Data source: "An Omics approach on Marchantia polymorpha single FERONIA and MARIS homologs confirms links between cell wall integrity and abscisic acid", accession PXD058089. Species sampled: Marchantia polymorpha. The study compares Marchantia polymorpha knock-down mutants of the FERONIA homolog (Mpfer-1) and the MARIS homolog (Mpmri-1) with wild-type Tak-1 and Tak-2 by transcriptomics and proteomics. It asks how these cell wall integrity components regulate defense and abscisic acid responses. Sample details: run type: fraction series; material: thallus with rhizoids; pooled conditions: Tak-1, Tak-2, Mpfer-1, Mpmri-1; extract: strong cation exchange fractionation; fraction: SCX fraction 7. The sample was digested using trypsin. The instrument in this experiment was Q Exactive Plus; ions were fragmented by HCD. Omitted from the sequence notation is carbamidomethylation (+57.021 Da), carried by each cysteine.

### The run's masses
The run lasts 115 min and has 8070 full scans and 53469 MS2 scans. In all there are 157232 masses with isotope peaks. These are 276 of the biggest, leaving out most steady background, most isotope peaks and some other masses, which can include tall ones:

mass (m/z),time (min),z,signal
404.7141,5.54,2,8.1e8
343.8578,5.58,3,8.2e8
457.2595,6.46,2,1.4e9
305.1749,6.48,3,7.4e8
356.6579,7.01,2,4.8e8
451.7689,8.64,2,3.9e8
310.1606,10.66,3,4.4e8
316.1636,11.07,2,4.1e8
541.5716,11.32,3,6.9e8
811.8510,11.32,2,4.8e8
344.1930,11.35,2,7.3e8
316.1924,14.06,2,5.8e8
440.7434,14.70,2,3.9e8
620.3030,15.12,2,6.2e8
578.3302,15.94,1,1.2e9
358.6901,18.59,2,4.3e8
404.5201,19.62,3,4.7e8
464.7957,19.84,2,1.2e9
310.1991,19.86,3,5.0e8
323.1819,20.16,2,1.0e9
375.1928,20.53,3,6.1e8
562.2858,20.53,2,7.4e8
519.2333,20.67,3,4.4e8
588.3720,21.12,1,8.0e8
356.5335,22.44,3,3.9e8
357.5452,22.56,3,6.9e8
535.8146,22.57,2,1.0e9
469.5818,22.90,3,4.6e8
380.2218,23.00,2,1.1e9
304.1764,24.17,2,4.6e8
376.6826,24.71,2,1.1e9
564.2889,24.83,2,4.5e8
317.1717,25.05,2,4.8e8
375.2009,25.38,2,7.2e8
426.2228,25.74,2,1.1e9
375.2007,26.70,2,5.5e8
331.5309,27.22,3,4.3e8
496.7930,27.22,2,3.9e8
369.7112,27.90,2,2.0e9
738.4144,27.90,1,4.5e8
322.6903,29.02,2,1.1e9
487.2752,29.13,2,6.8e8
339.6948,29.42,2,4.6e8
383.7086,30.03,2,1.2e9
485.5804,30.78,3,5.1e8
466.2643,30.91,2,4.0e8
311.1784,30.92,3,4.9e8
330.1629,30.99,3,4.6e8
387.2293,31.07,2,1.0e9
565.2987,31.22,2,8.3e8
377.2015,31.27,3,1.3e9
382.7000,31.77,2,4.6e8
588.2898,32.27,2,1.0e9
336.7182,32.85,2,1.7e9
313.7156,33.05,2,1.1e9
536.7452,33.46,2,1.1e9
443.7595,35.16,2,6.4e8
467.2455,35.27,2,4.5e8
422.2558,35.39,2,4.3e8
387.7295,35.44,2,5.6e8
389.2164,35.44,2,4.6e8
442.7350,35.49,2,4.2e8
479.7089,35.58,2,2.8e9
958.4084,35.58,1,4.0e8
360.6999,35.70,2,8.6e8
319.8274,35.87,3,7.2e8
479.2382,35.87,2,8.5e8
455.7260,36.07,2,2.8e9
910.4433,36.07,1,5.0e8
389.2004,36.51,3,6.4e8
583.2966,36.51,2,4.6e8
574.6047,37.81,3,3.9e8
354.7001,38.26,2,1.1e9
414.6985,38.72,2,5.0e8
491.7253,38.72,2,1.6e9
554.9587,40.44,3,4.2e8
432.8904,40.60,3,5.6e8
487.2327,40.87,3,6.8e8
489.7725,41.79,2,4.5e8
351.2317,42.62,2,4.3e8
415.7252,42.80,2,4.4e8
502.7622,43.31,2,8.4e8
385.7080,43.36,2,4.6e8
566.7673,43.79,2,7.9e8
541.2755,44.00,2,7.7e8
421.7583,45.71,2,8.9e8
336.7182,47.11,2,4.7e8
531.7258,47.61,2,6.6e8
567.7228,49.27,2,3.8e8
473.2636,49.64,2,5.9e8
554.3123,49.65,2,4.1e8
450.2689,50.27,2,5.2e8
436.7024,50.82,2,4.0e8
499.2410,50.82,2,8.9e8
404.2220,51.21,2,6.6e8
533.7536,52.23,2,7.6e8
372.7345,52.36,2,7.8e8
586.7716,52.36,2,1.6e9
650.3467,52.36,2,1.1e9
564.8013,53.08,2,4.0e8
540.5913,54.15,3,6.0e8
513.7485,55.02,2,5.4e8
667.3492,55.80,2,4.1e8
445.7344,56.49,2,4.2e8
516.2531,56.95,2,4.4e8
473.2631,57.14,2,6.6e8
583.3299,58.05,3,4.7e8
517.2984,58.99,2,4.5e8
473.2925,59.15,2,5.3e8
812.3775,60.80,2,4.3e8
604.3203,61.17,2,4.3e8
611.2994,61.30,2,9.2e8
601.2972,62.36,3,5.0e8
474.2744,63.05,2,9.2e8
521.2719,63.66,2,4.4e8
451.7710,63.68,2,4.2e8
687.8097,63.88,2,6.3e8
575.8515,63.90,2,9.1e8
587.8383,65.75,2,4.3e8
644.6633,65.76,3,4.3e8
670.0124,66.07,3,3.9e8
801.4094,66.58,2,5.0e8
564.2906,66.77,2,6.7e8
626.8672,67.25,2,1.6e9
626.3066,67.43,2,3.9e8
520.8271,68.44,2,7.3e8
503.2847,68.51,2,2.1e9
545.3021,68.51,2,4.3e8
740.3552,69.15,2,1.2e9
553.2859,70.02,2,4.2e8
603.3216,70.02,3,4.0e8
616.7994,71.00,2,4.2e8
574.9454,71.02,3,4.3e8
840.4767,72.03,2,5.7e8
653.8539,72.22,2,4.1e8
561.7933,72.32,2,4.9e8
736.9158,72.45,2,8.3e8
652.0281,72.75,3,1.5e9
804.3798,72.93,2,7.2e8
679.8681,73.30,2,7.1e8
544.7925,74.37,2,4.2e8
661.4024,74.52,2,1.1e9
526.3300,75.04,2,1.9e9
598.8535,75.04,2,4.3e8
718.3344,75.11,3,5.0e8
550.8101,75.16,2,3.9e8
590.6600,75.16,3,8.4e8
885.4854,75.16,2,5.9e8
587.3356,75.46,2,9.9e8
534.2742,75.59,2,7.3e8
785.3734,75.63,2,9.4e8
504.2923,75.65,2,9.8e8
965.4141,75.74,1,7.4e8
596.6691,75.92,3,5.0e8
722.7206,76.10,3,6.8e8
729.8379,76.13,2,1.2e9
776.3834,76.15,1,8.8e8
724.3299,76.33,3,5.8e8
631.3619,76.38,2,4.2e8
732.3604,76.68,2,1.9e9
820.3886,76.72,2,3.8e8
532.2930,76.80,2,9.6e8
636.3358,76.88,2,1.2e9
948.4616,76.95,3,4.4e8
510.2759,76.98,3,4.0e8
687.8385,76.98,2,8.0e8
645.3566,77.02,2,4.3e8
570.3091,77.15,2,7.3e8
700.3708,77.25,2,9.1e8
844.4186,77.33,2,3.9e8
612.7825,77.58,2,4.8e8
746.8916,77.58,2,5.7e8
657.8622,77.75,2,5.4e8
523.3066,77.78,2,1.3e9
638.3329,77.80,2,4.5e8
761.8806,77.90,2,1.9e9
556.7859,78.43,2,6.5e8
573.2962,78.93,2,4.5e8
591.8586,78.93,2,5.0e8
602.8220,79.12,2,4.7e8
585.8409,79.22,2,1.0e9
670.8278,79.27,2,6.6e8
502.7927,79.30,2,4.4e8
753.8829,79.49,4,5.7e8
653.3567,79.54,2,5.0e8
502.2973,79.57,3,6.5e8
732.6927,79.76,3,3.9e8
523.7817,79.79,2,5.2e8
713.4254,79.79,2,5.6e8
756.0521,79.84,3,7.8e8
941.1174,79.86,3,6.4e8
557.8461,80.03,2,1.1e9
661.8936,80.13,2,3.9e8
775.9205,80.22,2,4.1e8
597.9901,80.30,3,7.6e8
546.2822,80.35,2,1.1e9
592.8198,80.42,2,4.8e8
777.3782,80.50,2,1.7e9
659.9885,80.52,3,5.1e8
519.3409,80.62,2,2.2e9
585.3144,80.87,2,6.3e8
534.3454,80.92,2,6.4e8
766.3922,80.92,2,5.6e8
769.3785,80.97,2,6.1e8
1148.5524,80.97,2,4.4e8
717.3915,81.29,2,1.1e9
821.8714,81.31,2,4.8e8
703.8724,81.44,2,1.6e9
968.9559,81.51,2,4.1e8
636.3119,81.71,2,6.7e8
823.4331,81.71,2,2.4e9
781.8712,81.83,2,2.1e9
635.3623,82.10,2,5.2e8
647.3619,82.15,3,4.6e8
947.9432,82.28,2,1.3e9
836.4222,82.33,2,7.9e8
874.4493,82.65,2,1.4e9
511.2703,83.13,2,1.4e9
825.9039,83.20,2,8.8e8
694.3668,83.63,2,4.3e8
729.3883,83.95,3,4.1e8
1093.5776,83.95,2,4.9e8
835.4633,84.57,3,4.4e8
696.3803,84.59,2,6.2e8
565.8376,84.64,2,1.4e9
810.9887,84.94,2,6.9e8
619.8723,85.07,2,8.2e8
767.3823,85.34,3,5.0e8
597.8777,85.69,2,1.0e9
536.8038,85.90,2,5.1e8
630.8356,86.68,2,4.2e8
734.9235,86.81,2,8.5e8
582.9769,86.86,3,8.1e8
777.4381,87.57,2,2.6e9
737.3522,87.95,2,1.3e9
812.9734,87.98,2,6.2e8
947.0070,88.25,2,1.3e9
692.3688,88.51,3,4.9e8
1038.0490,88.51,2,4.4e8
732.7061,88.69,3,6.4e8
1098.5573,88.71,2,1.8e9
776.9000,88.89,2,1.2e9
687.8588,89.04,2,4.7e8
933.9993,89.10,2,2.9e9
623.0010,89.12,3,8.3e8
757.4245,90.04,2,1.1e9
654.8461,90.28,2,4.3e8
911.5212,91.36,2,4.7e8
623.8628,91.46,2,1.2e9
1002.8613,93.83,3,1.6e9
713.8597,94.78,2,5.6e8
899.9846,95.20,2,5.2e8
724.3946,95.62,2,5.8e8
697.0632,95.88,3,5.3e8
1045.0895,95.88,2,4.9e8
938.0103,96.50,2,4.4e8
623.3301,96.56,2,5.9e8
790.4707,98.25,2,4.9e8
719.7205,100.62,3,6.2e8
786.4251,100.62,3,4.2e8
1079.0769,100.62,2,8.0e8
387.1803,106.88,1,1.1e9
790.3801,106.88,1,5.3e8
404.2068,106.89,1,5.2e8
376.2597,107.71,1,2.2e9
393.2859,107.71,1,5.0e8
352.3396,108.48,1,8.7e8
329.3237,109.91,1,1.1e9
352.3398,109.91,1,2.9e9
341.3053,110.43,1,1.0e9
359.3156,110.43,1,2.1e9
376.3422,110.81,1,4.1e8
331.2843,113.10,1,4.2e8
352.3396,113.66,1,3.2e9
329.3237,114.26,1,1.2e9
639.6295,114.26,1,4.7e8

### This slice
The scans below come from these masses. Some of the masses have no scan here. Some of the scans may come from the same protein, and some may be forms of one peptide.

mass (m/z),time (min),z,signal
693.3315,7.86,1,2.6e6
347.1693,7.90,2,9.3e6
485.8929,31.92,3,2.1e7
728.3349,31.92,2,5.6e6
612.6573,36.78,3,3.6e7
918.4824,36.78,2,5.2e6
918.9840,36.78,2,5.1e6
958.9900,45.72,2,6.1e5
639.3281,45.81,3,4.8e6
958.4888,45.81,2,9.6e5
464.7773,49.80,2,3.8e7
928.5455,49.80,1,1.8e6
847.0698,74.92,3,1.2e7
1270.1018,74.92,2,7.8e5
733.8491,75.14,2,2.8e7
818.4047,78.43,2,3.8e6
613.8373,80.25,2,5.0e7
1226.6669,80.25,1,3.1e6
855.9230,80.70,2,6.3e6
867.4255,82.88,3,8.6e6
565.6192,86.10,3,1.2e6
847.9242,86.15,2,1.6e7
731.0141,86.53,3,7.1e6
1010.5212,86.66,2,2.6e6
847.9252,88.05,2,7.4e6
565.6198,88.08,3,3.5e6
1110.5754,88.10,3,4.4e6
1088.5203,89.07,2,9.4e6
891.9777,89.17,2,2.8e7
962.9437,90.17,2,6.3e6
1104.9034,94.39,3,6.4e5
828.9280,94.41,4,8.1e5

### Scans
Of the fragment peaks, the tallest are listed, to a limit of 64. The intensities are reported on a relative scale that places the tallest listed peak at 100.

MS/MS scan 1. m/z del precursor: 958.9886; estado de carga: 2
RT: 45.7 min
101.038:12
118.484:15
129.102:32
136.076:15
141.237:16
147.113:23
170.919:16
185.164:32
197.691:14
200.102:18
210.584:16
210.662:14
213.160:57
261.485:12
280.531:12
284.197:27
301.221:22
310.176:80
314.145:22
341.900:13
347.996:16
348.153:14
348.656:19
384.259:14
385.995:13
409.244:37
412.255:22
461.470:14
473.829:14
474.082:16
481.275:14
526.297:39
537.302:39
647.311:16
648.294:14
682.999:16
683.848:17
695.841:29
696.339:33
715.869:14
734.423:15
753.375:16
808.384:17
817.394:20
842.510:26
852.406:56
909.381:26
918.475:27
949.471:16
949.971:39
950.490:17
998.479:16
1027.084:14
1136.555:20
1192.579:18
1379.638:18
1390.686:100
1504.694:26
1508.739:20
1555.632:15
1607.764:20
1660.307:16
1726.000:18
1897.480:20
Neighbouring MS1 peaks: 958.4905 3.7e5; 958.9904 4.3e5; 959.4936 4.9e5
Peak labels: 147.113: y1 | 310.176: y2 | 409.244: y3 | 537.302: y4 | 998.479: y8 | 1192.579: y10 | 647.311: y11++ | 1390.686: y12 | 695.841: y12++ | 852.406: y15++ | 213.160: b2 | 284.197: b3 | 412.255: b4 | 526.297: b5 | 918.475: b9 | 129.102: y1-H2O | 808.384: y14-NH3++ | 185.164: a2 | 384.259: a4 | 949.471: p-H2O++ | 949.971: p-NH3++ | 200.102: internal AQ | 314.145: internal AQN | 136.076: Y immonium | 696.339: y12++ isotope
Potential peptides:
1) IVAQNPTGHTCTVQVYK isolated at M+1 (firm, 99%)

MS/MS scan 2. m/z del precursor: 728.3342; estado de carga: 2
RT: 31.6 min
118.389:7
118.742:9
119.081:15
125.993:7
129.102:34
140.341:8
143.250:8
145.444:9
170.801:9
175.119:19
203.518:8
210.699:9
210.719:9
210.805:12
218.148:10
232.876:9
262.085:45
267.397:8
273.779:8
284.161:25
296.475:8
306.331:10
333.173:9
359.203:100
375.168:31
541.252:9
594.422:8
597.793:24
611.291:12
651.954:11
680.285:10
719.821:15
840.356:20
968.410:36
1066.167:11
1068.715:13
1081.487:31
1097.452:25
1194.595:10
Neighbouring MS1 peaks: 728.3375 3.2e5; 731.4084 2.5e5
Peak labels: 175.119: y1 | 359.203: y3 | 611.291: y5 | 840.356: y7 | 968.410: y8 | 1081.487: y9 | 541.252: y9++ | 1194.595: y10 | 597.793: y10++ | 262.085: b2 | 375.168: b3 | 1097.452: b9 | 719.821: p-NH3++
Potential peptides:
1) TCLLQNDHDPSR (firm, 99%)

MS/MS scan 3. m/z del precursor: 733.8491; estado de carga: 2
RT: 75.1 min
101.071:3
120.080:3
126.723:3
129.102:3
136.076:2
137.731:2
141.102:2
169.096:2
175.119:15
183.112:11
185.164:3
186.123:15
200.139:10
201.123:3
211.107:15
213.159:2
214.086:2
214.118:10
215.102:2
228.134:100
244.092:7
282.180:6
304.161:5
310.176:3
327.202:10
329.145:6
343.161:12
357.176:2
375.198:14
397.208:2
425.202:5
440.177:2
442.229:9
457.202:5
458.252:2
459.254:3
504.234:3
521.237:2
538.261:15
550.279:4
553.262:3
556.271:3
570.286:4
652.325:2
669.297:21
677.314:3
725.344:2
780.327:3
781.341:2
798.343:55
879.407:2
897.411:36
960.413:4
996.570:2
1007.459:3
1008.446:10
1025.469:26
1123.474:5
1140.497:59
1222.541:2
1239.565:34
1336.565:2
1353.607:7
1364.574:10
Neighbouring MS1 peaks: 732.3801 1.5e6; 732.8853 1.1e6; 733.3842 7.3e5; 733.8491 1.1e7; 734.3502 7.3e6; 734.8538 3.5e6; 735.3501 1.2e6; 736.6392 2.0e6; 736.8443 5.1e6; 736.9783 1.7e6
Peak labels: 175.119: y1 | 304.161: y2 | 375.198: y3 | 538.261: y4 | 669.297: y5 | 798.343: y6 | 897.411: y7 | 1025.469: y8 | 1140.497: y9 | 1239.565: y10 | 1353.607: y11 | 677.314: y11++ | 228.134: b2 | 327.202: b3 | 442.229: b4 | 570.286: b5 | 521.237: y4-NH3 | 780.327: y6-H2O | 879.407: y7-H2O | 1007.459: y8-H2O | 1008.446: y8-NH3 | 504.234: y8-H2O++ | 1123.474: y9-NH3 | 1222.541: y10-NH3 | 211.107: b2-NH3 | 310.176: b3-NH3 | 425.202: b4-NH3 | 553.262: b5-NH3 | 652.325: b6-NH3 | 200.139: a2 | 186.123: internal NV-CO | 214.118: internal NV | 215.102: internal VD | 244.092: internal DQ | 329.145: internal NVD | 343.161: internal VDQ | 357.176: internal QVE | 457.202: internal NVDQ | 101.071: Q immonium | 136.076: Y immonium
Potential peptides:
1) INVDQVEMYAER (firm, 99%)

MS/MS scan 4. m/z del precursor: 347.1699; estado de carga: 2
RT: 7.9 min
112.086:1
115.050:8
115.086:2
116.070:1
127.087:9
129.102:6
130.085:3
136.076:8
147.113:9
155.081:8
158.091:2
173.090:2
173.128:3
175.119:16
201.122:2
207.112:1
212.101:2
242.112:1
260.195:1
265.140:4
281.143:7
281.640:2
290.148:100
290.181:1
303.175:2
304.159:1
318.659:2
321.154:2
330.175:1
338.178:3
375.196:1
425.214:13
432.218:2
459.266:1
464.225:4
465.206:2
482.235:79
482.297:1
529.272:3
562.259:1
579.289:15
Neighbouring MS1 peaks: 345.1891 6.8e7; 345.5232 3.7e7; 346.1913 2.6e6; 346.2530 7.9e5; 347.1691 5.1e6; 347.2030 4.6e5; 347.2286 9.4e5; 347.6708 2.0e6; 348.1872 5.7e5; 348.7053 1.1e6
Peak labels: 175.119: y1 | 338.178: y2 | 425.214: y3 | 482.235: y4 | 579.289: y5 | 290.148: y5++ | 318.659: y6++ | 115.050: b2 | 212.101: b3 | 158.091: y1-NH3 | 321.154: y2-NH3 | 464.225: y4-H2O | 465.206: y4-NH3 | 562.259: y5-NH3 | 281.143: y5-H2O++ | 127.087: internal GP-CO | 155.081: internal GP | 242.112: internal PGS | 112.086: R-NH3 immonium | 136.076: Y immonium
Potential peptides:
1) GGPGSYR (firm, 99%)

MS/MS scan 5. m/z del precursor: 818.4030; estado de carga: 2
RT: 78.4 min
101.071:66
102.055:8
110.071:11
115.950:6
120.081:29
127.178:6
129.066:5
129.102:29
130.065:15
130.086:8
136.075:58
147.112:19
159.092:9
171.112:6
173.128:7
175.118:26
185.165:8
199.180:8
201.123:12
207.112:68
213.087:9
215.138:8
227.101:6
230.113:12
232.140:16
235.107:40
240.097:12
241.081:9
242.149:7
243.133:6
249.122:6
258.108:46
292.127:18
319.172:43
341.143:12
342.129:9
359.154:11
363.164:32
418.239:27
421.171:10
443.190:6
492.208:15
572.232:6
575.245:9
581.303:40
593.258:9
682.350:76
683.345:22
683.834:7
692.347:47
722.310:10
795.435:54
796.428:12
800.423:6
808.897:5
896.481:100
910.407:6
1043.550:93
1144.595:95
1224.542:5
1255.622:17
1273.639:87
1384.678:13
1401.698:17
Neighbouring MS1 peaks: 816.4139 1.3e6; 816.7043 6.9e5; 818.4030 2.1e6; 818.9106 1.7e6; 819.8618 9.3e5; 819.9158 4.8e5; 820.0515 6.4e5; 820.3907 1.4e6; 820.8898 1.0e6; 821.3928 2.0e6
Peak labels: 175.118: y1 | 232.140: y2 | 319.172: y3 | 418.239: y4 | 581.303: y5 | 682.350: y6 | 795.435: y7 | 896.481: y8 | 1043.550: y9 | 1144.595: y10 | 1273.639: y11 | 1401.698: y12 | 235.107: b2 | 363.164: b3 | 492.208: b4 | 593.258: b5 | 1255.622: y11-H2O | 1384.678: y12-NH3 | 692.347: y12-H2O++ | 575.245: b5-H2O | 722.310: b6-H2O | 207.112: a2 | 215.138: internal TL | 230.113: internal QE-CO | 240.097: internal QE-H2O | 249.122: internal TF | 258.108: internal QE | 292.127: internal YQ | 341.143: internal QET-H2O | 359.154: internal QET | 421.171: internal YQE | 101.071: Q immonium | 102.055: E immonium | 120.081: F immonium | 136.075: Y immonium
Potential peptides:
1) AYQETFTLTYVSGR (firm, 99%)

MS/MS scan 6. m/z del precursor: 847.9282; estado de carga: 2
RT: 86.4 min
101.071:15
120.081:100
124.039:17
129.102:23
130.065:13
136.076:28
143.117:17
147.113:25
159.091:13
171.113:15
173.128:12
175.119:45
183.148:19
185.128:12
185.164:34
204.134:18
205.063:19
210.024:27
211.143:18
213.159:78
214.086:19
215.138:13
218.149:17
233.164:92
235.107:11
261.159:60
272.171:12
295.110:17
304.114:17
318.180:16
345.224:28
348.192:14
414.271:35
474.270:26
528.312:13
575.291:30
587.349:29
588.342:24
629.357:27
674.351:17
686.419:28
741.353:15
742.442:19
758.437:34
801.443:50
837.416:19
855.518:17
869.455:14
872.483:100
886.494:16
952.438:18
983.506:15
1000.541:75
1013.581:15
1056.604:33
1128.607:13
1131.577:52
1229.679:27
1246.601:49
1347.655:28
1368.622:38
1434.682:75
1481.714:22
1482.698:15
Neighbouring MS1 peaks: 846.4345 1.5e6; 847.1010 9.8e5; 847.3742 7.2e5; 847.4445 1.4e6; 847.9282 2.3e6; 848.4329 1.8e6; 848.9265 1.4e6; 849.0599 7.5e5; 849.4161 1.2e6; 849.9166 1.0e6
Peak labels: 175.119: y1 | 345.224: y3 | 474.270: y4 | 587.349: y5 | 686.419: y6 | 801.443: y7 | 872.483: y8 | 1000.541: y9 | 1131.577: y10 | 1246.601: y11 | 1347.655: y12 | 1434.682: y13 | 261.159: b2 | 348.192: b3 | 983.506: y9-NH3 | 233.164: a2 | 143.117: internal GL-CO | 171.113: internal GL | 185.164: internal VI-CO | 213.159: internal VI | 235.107: internal FS | 304.114: internal STD | 101.071: Q immonium | 120.081: F immonium
Potential peptides:
1) LFSTDMQADVIEGLR (firm, 99%)

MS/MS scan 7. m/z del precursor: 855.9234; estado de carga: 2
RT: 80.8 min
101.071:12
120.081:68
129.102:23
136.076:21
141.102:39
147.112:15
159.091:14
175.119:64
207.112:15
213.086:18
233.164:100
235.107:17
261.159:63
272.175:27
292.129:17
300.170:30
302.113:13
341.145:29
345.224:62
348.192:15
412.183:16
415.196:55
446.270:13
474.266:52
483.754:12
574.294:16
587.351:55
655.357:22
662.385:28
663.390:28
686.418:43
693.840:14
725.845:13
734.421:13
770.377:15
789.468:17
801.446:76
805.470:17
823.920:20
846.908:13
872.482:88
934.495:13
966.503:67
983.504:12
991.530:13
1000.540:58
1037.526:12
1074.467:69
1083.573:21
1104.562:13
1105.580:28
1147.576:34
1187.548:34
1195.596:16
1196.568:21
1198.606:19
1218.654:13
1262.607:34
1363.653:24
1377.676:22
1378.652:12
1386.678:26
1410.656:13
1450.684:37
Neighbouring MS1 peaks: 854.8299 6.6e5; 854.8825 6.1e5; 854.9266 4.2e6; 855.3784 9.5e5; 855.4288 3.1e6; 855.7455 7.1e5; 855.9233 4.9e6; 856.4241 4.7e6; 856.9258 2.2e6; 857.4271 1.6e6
Against scan 6, the neutral mass is about 15.99 Da heavier. Recurring here: scan 6's y1, y3, y4, y5, y6, y7, y8 and y9. Moved by the same mass: that scan's y10 to 1147.576, y11 to 1262.607, y12 to 1363.653, y13 to 1450.684.
Peak labels: 175.119: y1 | 345.224: y3 | 474.266: y4 | 587.351: y5 | 686.418: y6 | 801.446: y7 | 872.482: y8 | 1000.540: y9 | 1147.576: y10 | 574.294: y10++ | 1262.607: y11 | 1363.653: y12 | 1450.684: y13 | 725.845: y13++ | 261.159: b2 | 348.192: b3 | 1083.573: y10-CH4SO | 1198.606: y11-CH4SO | 1386.678: y13-CH4SO | 233.164: a2 | 823.920: p-CH4SO++ | 846.908: p-H2O++ | 207.112: internal FS-CO | 235.107: internal FS | 101.071: Q immonium | 120.081: F immonium
Potential peptides:
1) LFSTDM[Oxidation]QADVIEGLR (firm, 99%)

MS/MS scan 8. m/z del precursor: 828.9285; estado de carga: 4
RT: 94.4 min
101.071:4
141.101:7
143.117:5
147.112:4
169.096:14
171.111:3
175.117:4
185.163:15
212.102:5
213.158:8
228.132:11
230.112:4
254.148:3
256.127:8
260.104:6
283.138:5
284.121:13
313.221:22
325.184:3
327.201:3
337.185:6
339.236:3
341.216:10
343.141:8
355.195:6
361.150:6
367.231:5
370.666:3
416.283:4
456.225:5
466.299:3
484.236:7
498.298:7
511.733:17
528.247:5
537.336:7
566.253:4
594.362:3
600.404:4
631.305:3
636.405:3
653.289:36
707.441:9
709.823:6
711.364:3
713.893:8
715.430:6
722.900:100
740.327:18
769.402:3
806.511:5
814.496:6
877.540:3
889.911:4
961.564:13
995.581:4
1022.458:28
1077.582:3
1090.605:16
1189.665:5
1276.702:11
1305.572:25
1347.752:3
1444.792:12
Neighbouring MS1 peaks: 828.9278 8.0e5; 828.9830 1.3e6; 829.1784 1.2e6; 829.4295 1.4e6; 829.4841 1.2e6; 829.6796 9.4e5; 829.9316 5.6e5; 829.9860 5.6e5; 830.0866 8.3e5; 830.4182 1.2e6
Peak labels: 175.117: y1 | 528.247: y4 | 740.327: y6 | 370.666: y6++ | 1022.458: y9 | 511.733: y9++ | 1305.572: y12 | 653.289: y12++ | 709.823: y13++ | 889.911: y16++ | 171.111: b2 | 228.132: b3 | 341.216: b4 | 537.336: b6 | 594.362: b7 | 707.441: b8 | 806.511: b9 | 877.540: b10 | 143.117: a2 | 313.221: a4 | 254.148: internal PVG | 283.138: internal PGQ | 284.121: internal PAD | 325.184: internal GGIP | 343.141: internal MQT-H2O | 361.150: internal MQT | 367.231: internal GIPV | 466.299: internal PVGIV | 566.253: internal PADPGQ | 101.071: Q immonium
Potential peptides:
1) LGGIPVGIVAVETQTVMQTIPADPGQPDSHER (good, 90%)

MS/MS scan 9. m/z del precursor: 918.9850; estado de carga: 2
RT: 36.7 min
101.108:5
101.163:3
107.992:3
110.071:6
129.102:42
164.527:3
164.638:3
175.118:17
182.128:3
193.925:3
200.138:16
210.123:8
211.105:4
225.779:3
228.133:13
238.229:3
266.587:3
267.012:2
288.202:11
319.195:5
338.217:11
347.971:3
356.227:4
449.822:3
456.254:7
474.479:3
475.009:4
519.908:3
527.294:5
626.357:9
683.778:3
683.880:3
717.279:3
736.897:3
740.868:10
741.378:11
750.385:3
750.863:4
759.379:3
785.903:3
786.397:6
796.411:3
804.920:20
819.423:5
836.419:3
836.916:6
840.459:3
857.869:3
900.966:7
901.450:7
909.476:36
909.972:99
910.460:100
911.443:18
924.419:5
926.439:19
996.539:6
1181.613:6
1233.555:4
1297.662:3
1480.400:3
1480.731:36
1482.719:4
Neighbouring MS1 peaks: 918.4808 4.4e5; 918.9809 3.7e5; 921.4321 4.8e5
Peak labels: 319.195: y3 | 456.254: y4 | 527.294: y5 | 626.357: y6 | 741.378: y7 | 840.459: y8 | 996.539: y10 | 1181.613: y12 | 1480.731: y15 | 740.868: y15++ | 804.920: y16++ | 228.133: b2 | 356.227: b3 | 759.379: b15++ | 129.102: y1-H2O | 796.411: y16-NH3++ | 210.123: b2-H2O | 211.105: b2-NH3 | 338.217: b3-H2O | 750.385: b15-H2O++ | 750.863: b15-NH3++ | 785.903: b16-H2O++ | 786.397: b16-NH3++ | 836.419: b17-H2O++ | 836.916: b17-NH3++ | 200.138: a2 | 909.476: p-H2O++ | 909.972: p-NH3++ | 101.108: K immonium | 110.071: H immonium
Potential peptides:
1) QVKPSDNAGVVDVAHATK isolated at M+1 (firm, 99%)

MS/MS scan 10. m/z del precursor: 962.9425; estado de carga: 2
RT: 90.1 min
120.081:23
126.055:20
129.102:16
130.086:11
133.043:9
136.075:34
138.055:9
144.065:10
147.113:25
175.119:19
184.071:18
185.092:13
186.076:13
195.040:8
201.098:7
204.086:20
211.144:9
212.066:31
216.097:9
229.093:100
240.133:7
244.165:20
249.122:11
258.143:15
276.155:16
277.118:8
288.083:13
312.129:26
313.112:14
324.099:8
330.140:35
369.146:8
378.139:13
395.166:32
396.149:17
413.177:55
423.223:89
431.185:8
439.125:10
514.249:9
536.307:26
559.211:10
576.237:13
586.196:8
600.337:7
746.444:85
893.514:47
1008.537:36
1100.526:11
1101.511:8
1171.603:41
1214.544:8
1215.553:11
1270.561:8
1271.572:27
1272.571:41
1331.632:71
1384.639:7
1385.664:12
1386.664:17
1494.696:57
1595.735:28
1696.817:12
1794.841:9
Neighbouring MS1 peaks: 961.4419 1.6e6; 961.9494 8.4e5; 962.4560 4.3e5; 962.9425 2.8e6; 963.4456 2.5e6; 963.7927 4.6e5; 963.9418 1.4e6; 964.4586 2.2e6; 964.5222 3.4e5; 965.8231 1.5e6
Peak labels: 147.113: y1 | 276.155: y2 | 423.223: y3 | 536.307: y4 | 746.444: y6 | 893.514: y7 | 1008.537: y8 | 1171.603: y9 | 1331.632: y10 | 1494.696: y11 | 1595.735: y12 | 229.093: b2 | 330.140: b3 | 431.185: b4 | 129.102: y1-H2O | 130.086: y1-NH3 | 258.143: y2-H2O | 212.066: b2-NH3 | 312.129: b3-H2O | 313.112: b3-NH3 | 413.177: b4-H2O | 576.237: b5-H2O | 201.098: a2 | 211.144: internal PL | 216.097: internal NT | 249.122: internal FE-CO | 277.118: internal FE | 324.099: internal YC | 439.125: internal CYD | 586.196: internal CYDF | 600.337: internal PLIFE | 120.081: F immonium | 133.043: C(cam) immonium | 136.075: Y immonium
Potential peptides:
1) NNTTYCYDFPLIFEK (firm, 99%)

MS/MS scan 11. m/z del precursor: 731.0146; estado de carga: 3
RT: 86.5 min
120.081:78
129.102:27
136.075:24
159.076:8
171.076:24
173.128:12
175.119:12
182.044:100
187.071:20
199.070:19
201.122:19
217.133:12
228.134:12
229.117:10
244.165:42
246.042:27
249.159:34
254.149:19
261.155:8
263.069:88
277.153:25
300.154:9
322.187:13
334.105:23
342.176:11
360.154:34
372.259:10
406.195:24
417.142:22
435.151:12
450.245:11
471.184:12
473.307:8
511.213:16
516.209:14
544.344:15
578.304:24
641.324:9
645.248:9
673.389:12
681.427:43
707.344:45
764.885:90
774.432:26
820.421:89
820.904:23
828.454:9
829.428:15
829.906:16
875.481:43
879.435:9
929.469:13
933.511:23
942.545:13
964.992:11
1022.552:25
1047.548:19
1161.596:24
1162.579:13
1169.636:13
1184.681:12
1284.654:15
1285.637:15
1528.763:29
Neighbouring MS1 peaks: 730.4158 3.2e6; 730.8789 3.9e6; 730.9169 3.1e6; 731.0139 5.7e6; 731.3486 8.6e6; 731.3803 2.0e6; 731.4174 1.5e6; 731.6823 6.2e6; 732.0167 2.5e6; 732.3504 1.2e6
Peak labels: 244.165: y2 | 372.259: y3 | 473.307: y4 | 544.344: y5 | 673.389: y6 | 774.432: y7 | 875.481: y8 | 1022.552: y9 | 1284.654: y11 | 1528.763: y13 | 764.885: y13++ | 929.469: y16++ | 964.992: y17++ | 263.069: b2 | 334.105: b3 | 435.151: b4 | 129.102: y1-H2O | 707.344: y12-H2O++ | 820.904: y14-NH3++ | 199.070: b2-CH4SO | 417.142: b4-H2O | 516.209: b5-H2O | 645.248: b6-H2O | 173.128: internal TV-CO | 201.122: internal TV | 229.117: internal VE | 360.154: internal PFD | 511.213: internal DFFT | 120.081: F immonium
Potential peptides:
1) DM[Oxidation]ATVEPFDFFTTEATKPK (firm, 99%)

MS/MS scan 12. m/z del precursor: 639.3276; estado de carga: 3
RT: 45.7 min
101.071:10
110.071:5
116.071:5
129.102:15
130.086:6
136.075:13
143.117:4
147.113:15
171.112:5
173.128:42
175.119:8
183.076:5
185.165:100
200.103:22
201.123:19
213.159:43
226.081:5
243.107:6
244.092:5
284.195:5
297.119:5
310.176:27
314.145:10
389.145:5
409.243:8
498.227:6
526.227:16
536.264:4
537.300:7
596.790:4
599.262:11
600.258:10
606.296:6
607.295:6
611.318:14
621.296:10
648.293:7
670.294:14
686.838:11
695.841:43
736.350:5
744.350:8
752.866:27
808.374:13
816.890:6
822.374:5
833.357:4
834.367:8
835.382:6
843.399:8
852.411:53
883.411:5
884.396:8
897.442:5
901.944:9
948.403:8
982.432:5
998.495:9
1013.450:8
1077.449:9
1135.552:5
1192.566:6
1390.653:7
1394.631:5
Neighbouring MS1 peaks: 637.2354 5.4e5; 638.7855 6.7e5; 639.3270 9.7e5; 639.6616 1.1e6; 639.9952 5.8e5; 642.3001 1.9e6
Peak labels: 147.113: y1 | 310.176: y2 | 409.243: y3 | 537.300: y4 | 897.442: y7 | 998.495: y8 | 1135.552: y9 | 1192.566: y10 | 596.790: y10++ | 695.841: y12++ | 752.866: y13++ | 816.890: y14++ | 852.411: y15++ | 901.944: y16++ | 213.159: b2 | 284.195: b3 | 129.102: y1-H2O | 130.086: y1-NH3 | 686.838: y12-H2O++ | 744.350: y13-NH3++ | 808.374: y14-NH3++ | 843.399: y15-H2O++ | 185.165: a2 | 143.117: internal VA-CO | 171.112: internal VA | 173.128: internal TV-CO | 200.103: internal AQ | 201.123: internal TV | 243.107: internal QN | 314.145: internal AQN | 101.071: Q immonium | 110.071: H immonium | 136.075: Y immonium
Potential peptides:
1) IVAQNPTGHTCTVQVYK (firm, 99%)

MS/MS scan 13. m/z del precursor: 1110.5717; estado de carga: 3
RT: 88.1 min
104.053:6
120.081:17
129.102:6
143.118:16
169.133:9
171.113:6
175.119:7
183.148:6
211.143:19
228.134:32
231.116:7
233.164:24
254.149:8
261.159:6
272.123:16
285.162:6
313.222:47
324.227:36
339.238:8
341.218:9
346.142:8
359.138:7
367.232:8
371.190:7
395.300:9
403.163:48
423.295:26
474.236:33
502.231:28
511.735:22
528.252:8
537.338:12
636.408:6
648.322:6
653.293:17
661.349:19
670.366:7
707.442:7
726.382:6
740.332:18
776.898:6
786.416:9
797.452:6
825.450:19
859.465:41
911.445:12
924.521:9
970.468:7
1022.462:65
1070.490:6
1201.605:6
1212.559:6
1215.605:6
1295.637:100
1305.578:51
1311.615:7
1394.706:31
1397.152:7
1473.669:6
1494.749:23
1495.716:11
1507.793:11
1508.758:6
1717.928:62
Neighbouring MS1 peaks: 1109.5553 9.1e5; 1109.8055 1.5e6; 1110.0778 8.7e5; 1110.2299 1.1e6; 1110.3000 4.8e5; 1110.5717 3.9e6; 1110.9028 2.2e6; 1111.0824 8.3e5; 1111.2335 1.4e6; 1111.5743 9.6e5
Peak labels: 175.119: y1 | 528.252: y4 | 740.332: y6 | 1022.462: y9 | 511.735: y9++ | 1305.578: y12 | 653.293: y12++ | 1311.615: y24++ | 1494.749: y28++ | 171.113: b2 | 228.134: b3 | 341.218: b4 | 537.338: b6 | 707.442: b8 | 143.118: a2 | 313.222: a4 | 254.149: internal PVG | 367.232: internal GIPV | 104.053: M immonium
Potential peptides:
1) LGGIPVGIVAVETQTVM[Oxidation]QTIPADPGQPDSHER isolated at M+1 (good, 90%)

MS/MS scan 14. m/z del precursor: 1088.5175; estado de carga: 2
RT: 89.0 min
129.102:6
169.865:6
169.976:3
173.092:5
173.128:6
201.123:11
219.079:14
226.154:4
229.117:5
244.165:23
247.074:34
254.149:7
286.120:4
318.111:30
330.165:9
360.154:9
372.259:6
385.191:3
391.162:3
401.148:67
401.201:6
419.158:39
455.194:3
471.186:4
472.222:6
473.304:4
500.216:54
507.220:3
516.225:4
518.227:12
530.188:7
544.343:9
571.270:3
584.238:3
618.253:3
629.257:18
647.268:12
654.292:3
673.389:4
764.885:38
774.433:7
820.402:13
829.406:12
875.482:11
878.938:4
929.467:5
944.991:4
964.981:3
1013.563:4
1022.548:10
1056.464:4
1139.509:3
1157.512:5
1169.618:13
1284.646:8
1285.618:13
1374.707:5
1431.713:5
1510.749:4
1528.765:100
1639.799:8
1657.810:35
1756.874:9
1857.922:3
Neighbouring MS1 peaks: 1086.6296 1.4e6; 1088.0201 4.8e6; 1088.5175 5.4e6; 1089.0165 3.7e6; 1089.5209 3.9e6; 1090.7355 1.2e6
Peak labels: 244.165: y2 | 372.259: y3 | 473.304: y4 | 544.343: y5 | 673.389: y6 | 774.433: y7 | 875.482: y8 | 1022.548: y9 | 1169.618: y10 | 1284.646: y11 | 1431.713: y12 | 1528.765: y13 | 764.885: y13++ | 1657.810: y14 | 829.406: y14++ | 1756.874: y15 | 878.938: y15++ | 1857.922: y16 | 929.467: y16++ | 964.981: y17++ | 247.074: b2 | 318.111: b3 | 419.158: b4 | 518.227: b5 | 647.268: b6 | 129.102: y1-H2O | 226.154: y2-H2O | 1510.749: y13-H2O | 1639.799: y14-H2O | 820.402: y14-H2O++ | 401.148: b4-H2O | 500.216: b5-H2O | 629.257: b6-H2O | 219.079: a2 | 391.162: a4 | 173.092: internal AT | 173.128: internal TV-CO | 201.123: internal TV | 229.117: internal VE | 330.165: internal TVE | 360.154: internal PFD | 401.201: internal ATVE | 507.220: internal PFDF | 654.292: internal PFDFF
Potential peptides:
1) DMATVEPFDFFTTEATKPK isolated at M+1 (firm, 99%)

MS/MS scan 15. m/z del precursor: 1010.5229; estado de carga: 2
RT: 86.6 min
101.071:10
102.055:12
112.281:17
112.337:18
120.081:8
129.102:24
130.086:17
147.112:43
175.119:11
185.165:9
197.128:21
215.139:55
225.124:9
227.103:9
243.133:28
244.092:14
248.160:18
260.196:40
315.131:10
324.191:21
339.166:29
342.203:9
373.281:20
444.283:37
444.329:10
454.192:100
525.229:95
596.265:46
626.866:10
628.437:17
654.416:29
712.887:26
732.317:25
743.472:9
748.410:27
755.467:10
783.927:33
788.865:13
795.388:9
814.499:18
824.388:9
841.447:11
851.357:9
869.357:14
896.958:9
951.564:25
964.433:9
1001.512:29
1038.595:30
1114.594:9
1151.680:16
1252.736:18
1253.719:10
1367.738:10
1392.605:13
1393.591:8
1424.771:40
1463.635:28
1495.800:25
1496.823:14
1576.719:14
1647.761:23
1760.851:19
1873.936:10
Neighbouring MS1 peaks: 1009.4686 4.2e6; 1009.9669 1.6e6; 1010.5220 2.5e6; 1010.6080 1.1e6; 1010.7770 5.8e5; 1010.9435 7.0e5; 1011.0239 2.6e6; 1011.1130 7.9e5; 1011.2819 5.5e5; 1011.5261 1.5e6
Peak labels: 147.112: y1 | 260.196: y2 | 373.281: y3 | 628.437: y6 | 743.472: y7 | 814.499: y8 | 951.564: y9 | 1038.595: y10 | 1151.680: y11 | 1252.736: y12 | 626.866: y12++ | 1367.738: y13 | 1424.771: y14 | 712.887: y14++ | 1495.800: y15 | 748.410: y15++ | 783.927: y16++ | 841.447: y17++ | 339.166: b3 | 454.192: b4 | 525.229: b5 | 596.265: b6 | 869.357: b9 | 1392.605: b14 | 1463.635: b15 | 732.317: b15++ | 1576.719: b16 | 788.865: b16++ | 1647.761: b17 | 824.388: b17++ | 1760.851: b18 | 1873.936: b19 | 129.102: y1-H2O | 130.086: y1-NH3 | 896.958: y18-NH3++ | 851.357: b9-H2O | 964.433: b10-H2O | 1001.512: p-H2O++ | 197.128: internal TL-H2O | 215.139: internal TL | 244.092: internal QD | 315.131: internal QDA | 101.071: Q immonium
Potential peptides:
1) [Gln->pyro-Glu]-QVQDAAGDTLSHADALALIK (firm, 99%)

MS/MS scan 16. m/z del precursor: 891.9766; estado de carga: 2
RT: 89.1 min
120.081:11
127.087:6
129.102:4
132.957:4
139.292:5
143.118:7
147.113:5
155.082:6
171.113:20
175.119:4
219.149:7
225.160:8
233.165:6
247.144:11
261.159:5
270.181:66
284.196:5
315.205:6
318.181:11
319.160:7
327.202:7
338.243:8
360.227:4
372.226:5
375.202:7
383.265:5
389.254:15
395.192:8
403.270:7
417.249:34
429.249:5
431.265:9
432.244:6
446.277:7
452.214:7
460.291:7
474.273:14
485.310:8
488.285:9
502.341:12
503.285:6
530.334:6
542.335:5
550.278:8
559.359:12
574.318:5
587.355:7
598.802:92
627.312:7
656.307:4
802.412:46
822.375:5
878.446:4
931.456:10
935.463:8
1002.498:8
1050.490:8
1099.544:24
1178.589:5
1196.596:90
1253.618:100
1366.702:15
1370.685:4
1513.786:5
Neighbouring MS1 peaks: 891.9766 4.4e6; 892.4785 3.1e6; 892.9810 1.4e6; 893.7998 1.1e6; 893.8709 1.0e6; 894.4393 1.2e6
Peak labels: 147.113: y1 | 319.160: y3 | 432.244: y4 | 503.285: y5 | 574.318: y6 | 802.412: y8 | 931.456: y9 | 1002.498: y10 | 1099.544: y11 | 550.278: y11++ | 1196.596: y12 | 598.802: y12++ | 1253.618: y13 | 627.312: y13++ | 1366.702: y14 | 171.113: b2 | 270.181: b3 | 417.249: b4 | 530.334: b5 | 587.355: b6 | 129.102: y1-H2O | 1178.589: y12-H2O | 143.118: a2 | 389.254: a4 | 502.341: a5 | 559.359: a6 | 127.087: internal GP-CO | 155.082: internal GP | 219.149: internal VF-CO | 233.165: internal FL-CO | 247.144: internal VF | 261.159: internal FL | 318.181: internal FLG | 360.227: internal IVF | 395.192: internal PPAE | 120.081: F immonium
Potential peptides:
1) GIVFLGPPAEPMAALGDK (firm, 99%)

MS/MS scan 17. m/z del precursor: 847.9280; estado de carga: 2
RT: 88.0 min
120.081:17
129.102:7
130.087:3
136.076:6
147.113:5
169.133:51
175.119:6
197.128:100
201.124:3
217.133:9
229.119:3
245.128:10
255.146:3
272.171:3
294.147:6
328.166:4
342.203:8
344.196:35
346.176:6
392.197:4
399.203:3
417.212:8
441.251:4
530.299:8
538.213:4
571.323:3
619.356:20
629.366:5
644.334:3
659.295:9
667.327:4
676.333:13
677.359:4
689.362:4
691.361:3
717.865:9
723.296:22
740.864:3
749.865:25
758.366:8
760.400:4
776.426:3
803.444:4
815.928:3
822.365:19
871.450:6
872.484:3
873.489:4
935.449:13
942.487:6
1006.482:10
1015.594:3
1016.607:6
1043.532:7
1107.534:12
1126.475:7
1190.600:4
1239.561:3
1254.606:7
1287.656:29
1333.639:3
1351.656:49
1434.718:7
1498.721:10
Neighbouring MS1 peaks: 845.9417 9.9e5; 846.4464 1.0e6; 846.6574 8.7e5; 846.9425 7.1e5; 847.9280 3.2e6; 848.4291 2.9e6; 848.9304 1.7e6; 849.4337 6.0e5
Peak labels: 147.113: y1 | 294.147: y2 | 538.213: y4 | 723.296: y6 | 822.365: y7 | 935.449: y8 | 1006.482: y9 | 1107.534: y10 | 1254.606: y11 | 1351.656: y12 | 676.333: y12++ | 1498.721: y13 | 749.865: y13++ | 197.128: b2 | 344.196: b3 | 441.251: b4 | 689.362: b6 | 760.400: b7 | 873.489: b8 | 129.102: y1-H2O | 130.087: y1-NH3 | 659.295: y6-CH4SO | 758.366: y7-CH4SO | 871.450: y8-CH4SO | 942.487: y9-CH4SO | 1043.532: y10-CH4SO | 1190.600: y11-CH4SO | 1287.656: y12-CH4SO | 1333.639: y12-H2O | 644.334: y12-CH4SO++ | 667.327: y12-H2O++ | 1434.718: y13-CH4SO | 717.865: y13-CH4SO++ | 740.864: y13-H2O++ | 169.133: a2 | 815.928: p-CH4SO++ | 217.133: internal FP-CO | 245.128: internal FP | 328.166: internal PFT-H2O | 346.176: internal PFT | 392.197: internal FPF | 417.212: internal PFTA | 530.299: internal PFTAI | 629.366: internal PFTAIV | 120.081: F immonium
Potential peptides:
1) PVFPFTAIVGQDEM[Oxidation]K (good, 90%)

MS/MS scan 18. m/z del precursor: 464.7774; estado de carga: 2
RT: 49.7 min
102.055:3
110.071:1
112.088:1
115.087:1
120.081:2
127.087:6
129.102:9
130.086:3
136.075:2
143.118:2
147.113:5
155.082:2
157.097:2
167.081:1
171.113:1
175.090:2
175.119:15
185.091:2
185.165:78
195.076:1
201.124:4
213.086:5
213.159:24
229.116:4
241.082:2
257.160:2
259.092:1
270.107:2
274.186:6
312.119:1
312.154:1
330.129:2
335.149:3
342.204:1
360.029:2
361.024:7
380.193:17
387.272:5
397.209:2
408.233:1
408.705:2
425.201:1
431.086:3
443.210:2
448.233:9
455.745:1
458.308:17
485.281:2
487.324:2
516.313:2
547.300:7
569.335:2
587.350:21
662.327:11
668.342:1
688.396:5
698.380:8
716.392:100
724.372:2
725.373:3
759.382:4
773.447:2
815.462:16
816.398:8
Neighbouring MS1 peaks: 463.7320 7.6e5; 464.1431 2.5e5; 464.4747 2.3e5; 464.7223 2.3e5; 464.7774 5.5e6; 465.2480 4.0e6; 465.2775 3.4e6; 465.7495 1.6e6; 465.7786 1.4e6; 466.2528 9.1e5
Peak labels: 175.119: y1 | 274.186: y2 | 387.272: y3 | 458.308: y4 | 587.350: y5 | 716.392: y6 | 815.462: y7 | 408.233: y7++ | 213.159: b2 | 342.204: b3 | 257.160: y2-NH3 | 569.335: y5-H2O | 698.380: y6-H2O | 185.165: a2 | 201.124: internal VE-CO | 229.116: internal VE | 241.082: internal EE-H2O | 259.092: internal EE | 312.119: internal EEA-H2O | 330.129: internal EEA | 443.210: internal EEAL | 102.055: E immonium | 112.088: R-NH3 immonium
Potential peptides:
1) LVEEALVR (firm, 99%)

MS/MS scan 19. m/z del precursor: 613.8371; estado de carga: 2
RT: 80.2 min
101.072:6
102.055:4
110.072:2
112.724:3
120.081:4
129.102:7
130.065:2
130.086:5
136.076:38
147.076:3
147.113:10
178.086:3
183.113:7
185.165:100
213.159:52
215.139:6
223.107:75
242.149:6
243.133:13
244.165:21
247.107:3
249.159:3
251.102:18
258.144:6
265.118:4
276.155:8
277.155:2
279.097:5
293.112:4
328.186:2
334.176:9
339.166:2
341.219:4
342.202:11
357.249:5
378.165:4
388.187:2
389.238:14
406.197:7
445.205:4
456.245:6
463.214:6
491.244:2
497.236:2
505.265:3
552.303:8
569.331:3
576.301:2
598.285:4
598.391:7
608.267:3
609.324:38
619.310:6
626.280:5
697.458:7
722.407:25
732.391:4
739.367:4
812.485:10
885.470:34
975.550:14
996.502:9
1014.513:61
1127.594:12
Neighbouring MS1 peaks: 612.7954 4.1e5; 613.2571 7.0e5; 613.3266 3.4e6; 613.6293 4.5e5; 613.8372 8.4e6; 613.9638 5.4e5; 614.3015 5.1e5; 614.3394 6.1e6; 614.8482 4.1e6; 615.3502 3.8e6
Peak labels: 147.113: y1 | 276.155: y2 | 389.238: y3 | 552.303: y4 | 609.324: y5 | 722.407: y6 | 885.470: y7 | 1014.513: y8 | 1127.594: y9 | 213.159: b2 | 342.202: b3 | 505.265: b4 | 129.102: y1-H2O | 130.086: y1-NH3 | 258.144: y2-H2O | 996.502: y8-H2O | 185.165: a2 | 215.139: internal LE-CO | 243.133: internal LE | 249.159: internal YI-CO | 265.118: internal EY-CO | 277.155: internal YI | 293.112: internal EY | 334.176: internal YIG | 388.187: internal LEY-H2O | 406.197: internal LEY | 463.214: internal EYIG | 497.236: internal YIGY | 102.055: E immonium | 136.076: Y immonium
Potential peptides:
1) VLEYIGYLEK (firm, 99%)

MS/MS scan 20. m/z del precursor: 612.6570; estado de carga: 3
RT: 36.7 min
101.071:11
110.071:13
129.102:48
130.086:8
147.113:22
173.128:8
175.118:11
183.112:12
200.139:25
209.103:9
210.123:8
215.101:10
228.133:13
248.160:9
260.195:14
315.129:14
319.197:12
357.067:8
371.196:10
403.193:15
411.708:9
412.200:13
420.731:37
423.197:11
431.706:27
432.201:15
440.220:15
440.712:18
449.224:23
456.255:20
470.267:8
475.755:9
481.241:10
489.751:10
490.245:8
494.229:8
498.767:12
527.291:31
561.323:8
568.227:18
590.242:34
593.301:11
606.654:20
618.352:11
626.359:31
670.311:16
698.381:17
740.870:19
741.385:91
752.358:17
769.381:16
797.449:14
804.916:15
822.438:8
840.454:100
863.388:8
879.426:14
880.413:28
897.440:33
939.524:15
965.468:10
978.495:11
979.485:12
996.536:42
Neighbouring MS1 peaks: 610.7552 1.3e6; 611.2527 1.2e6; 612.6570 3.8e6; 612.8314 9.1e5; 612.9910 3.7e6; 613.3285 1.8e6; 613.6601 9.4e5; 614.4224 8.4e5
Peak labels: 147.113: y1 | 248.160: y2 | 319.197: y3 | 456.255: y4 | 527.291: y5 | 626.359: y6 | 741.385: y7 | 371.196: y7++ | 840.454: y8 | 420.731: y8++ | 939.524: y9 | 470.267: y9++ | 996.536: y10 | 740.870: y15++ | 804.916: y16++ | 228.133: b2 | 769.381: b7 | 897.440: b9 | 449.224: b9++ | 129.102: y1-H2O | 130.086: y1-NH3 | 822.438: y8-H2O | 210.123: b2-H2O | 752.358: b7-NH3 | 411.708: b8-H2O++ | 412.200: b8-NH3++ | 879.426: b9-H2O | 880.413: b9-NH3 | 440.220: b9-H2O++ | 440.712: b9-NH3++ | 978.495: b10-H2O | 979.485: b10-NH3 | 489.751: b10-H2O++ | 490.245: b10-NH3++ | 101.071: a1 | 200.139: a2 | 606.654: p-H2O+++ | 209.103: internal AH | 215.101: internal VD | 423.197: internal DVAH | 110.071: H immonium
Potential peptides:
1) QVKPSDNAGVVDVAHATK (firm, 99%)
Apparently also in the isolation window: ADQLVHATEIK/2 at m/z 612.83, with 260.195: y2 | 315.129: b3 | 561.323: y5 | 698.381: y6 | 797.449: y7 | 965.468: b9

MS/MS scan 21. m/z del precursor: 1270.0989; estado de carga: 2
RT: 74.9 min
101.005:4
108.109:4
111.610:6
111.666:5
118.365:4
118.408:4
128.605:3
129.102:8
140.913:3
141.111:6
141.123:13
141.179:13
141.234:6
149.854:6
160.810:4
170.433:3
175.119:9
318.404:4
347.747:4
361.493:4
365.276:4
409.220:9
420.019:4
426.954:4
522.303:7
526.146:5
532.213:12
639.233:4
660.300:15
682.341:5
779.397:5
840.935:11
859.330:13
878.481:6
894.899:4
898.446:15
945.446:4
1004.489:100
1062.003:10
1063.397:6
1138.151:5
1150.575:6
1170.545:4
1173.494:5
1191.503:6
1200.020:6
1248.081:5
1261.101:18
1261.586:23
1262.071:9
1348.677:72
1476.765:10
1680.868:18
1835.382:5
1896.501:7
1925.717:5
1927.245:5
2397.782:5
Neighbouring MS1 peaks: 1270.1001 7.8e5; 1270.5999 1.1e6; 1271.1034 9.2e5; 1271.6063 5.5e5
Peak labels: 175.119: y1 | 409.220: y3 | 522.303: y4 | 779.397: y6 | 878.481: y7 | 1150.575: y10 | 1348.677: y12 | 1476.765: y13 | 1680.868: y15 | 840.935: y15++ | 898.446: y16++ | 1004.489: y18++ | 1062.003: y19++ | 859.330: b8 | 1191.503: b11 | 1173.494: b11-H2O | 1261.101: p-H2O++ | 1261.586: p-NH3++ | 660.300: internal PDDGFK
Potential peptides:
1) VTSEDPDDGFKPTSGQVQELSFR (firm, 99%)

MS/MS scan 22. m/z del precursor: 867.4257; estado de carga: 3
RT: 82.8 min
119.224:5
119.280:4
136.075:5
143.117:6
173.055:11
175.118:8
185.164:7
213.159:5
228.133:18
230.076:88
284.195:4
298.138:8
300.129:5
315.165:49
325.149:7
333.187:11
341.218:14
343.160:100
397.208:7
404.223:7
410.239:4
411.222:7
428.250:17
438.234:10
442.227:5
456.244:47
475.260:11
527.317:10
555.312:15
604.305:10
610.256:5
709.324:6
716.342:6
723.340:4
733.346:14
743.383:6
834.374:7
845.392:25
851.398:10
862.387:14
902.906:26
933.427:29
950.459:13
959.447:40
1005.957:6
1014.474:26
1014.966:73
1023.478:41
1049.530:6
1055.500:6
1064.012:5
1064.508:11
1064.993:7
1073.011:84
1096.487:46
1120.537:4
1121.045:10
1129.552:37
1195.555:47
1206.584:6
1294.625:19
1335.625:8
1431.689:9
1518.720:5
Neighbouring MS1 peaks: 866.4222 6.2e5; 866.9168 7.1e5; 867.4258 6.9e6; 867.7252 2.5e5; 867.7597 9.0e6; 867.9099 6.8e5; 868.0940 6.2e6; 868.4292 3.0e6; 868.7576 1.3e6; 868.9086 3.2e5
Peak labels: 175.118: y1 | 333.187: y3 | 404.223: y4 | 475.260: y5 | 604.305: y6 | 733.346: y7 | 862.387: y8 | 933.427: y9 | 1096.487: y10 | 1195.555: y11 | 1294.625: y12 | 1431.689: y13 | 716.342: y13++ | 1518.720: y14 | 845.392: y16++ | 902.906: y17++ | 959.447: y18++ | 1023.478: y19++ | 1073.011: y20++ | 1129.552: y21++ | 173.055: b2 | 230.076: b3 | 343.160: b4 | 456.244: b5 | 555.312: b6 | 1014.474: y19-H2O++ | 1014.966: y19-NH3++ | 1064.012: y20-H2O++ | 1120.537: y21-H2O++ | 1121.045: y21-NH3++ | 325.149: b4-H2O | 438.234: b5-H2O | 315.165: a4 | 428.250: a5 | 527.317: a6 | 185.164: internal LV-CO | 213.159: internal LV | 228.133: internal VQ | 284.195: internal GLL | 341.218: internal LVQ | 136.075: Y immonium | 1064.508: y20-H2O++ isotope
Potential peptides:
1) DGGLLVQLDGNSHVVYAEEEAAGTR (firm, 99%)

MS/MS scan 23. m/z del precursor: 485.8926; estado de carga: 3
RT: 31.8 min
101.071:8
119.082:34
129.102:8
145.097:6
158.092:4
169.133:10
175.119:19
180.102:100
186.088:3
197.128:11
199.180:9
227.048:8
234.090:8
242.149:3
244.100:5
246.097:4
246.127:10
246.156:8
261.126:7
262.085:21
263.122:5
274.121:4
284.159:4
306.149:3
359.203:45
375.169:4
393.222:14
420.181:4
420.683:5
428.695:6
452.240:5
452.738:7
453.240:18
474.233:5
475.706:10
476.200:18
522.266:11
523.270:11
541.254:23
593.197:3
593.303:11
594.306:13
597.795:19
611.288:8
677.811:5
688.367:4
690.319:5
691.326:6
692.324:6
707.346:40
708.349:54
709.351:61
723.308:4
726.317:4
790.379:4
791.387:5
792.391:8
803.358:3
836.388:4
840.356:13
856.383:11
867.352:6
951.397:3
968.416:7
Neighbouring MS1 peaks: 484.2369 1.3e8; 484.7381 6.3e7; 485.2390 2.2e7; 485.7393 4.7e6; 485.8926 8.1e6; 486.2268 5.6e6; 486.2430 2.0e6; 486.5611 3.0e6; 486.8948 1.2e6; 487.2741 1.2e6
The same neutral mass as scan 2, in a different charge state and at about the same time. Shared peaks include that scan's b3, y1, y3, y5, y7, y8, y9++ and y10++.
Peak labels: 175.119: y1 | 359.203: y3 | 474.233: y4 | 611.288: y5 | 306.149: y5++ | 726.317: y6 | 840.356: y7 | 420.683: y7++ | 968.416: y8 | 541.254: y9++ | 597.795: y10++ | 677.811: y11++ | 262.085: b2 | 375.169: b3 | 158.092: y1-NH3 | 951.397: y8-NH3 | 475.706: y8-H2O++ | 476.200: y8-NH3++ | 234.090: a2 | 101.071: Q immonium
Potential peptides:
1) TCLLQNDHDPSR (firm, 99%)

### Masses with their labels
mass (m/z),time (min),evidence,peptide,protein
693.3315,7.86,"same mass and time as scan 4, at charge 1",GGPGSYR,Uncharacterized protein (A0A176WL04)
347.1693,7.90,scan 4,GGPGSYR,Uncharacterized protein (A0A176WL04)
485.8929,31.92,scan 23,TCLLQNDHDPSR,Uncharacterized protein (A0A176WL04)
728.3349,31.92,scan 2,TCLLQNDHDPSR,Uncharacterized protein (A0A176WL04)
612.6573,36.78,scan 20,QVKPSDNAGVVDVAHATK,Uncharacterized protein (A0A176WL04)
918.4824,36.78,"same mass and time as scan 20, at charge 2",QVKPSDNAGVVDVAHATK,Uncharacterized protein (A0A176WL04)
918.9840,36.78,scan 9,QVKPSDNAGVVDVAHATK isolated at M+1,Uncharacterized protein (A0A176WL04)
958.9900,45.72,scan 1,IVAQNPTGHTCTVQVYK isolated at M+1,Uncharacterized protein (A0A176WL04)
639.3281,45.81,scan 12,IVAQNPTGHTCTVQVYK,Uncharacterized protein (A0A176WL04)
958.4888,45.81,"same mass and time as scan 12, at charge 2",IVAQNPTGHTCTVQVYK,Uncharacterized protein (A0A176WL04)
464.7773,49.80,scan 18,LVEEALVR,Uncharacterized protein (A0A176WL04)
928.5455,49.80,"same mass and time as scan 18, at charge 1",LVEEALVR,Uncharacterized protein (A0A176WL04)
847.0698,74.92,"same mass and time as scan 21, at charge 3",VTSEDPDDGFKPTSGQVQELSFR,Uncharacterized protein (A0A176WL04)
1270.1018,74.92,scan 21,VTSEDPDDGFKPTSGQVQELSFR,Uncharacterized protein (A0A176WL04)
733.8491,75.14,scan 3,INVDQVEMYAER,Uncharacterized protein (A0A176WL04)
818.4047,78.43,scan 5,AYQETFTLTYVSGR,Uncharacterized protein (A0A176WL04)
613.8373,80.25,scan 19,VLEYIGYLEK,Uncharacterized protein (A0A176WL04)
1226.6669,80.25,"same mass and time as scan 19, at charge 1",VLEYIGYLEK,Uncharacterized protein (A0A176WL04)
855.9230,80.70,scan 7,LFSTDM[Oxidation]QADVIEGLR,Uncharacterized protein (A0A176WL04)
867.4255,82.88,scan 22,DGGLLVQLDGNSHVVYAEEEAAGTR,Uncharacterized protein (A0A176WL04)
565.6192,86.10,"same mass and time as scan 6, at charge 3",LFSTDMQADVIEGLR,Uncharacterized protein (A0A176WL04)
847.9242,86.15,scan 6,LFSTDMQADVIEGLR,Uncharacterized protein (A0A176WL04)
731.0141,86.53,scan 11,DM[Oxidation]ATVEPFDFFTTEATKPK,Uncharacterized protein (A0A176WL04)
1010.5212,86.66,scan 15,[Gln->pyro-Glu]-QVQDAAGDTLSHADALALIK,Uncharacterized protein (A0A176WL04)
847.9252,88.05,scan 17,PVFPFTAIVGQDEM[Oxidation]K,Mg-protoporphyrin IX chelatase (A0A176VEP4)
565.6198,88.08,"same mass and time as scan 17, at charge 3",PVFPFTAIVGQDEM[Oxidation]K,Mg-protoporphyrin IX chelatase (A0A176VEP4)
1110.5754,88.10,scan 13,LGGIPVGIVAVETQTVM[Oxidation]QTIPADPGQPDSHER isolated at M+1,Uncharacterized protein (A0A176WL04)
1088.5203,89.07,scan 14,DMATVEPFDFFTTEATKPK isolated at M+1,Uncharacterized protein (A0A176WL04)
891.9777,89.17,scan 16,GIVFLGPPAEPMAALGDK,Uncharacterized protein (A0A176WL04)
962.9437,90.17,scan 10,NNTTYCYDFPLIFEK,Uncharacterized protein (A0A176WL04)
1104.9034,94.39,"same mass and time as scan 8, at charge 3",LGGIPVGIVAVETQTVMQTIPADPGQPDSHER,Uncharacterized protein (A0A176WL04)
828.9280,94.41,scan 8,LGGIPVGIVAVETQTVMQTIPADPGQPDSHER,Uncharacterized protein (A0A176WL04)

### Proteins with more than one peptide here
- Scans 1, 2, 3, 4, 5, 6, 7, 8, 9, 10, 11, 12, 13, 14, 15, 16, 18, 19, 20, 21, 22 and 23: 16 peptides of Uncharacterized protein (AXG93_399s1250, A0A176WL04). These scans cover residues 143-160, 406-424, 432-454, 570-579, 610-616, 633-657, 664-675, 915-929, 1311-1328, 1429-1445, 1493-1507, 1709-1722, 1873-1904, 1995-2006 and 2116-2143 of its 2243 residues.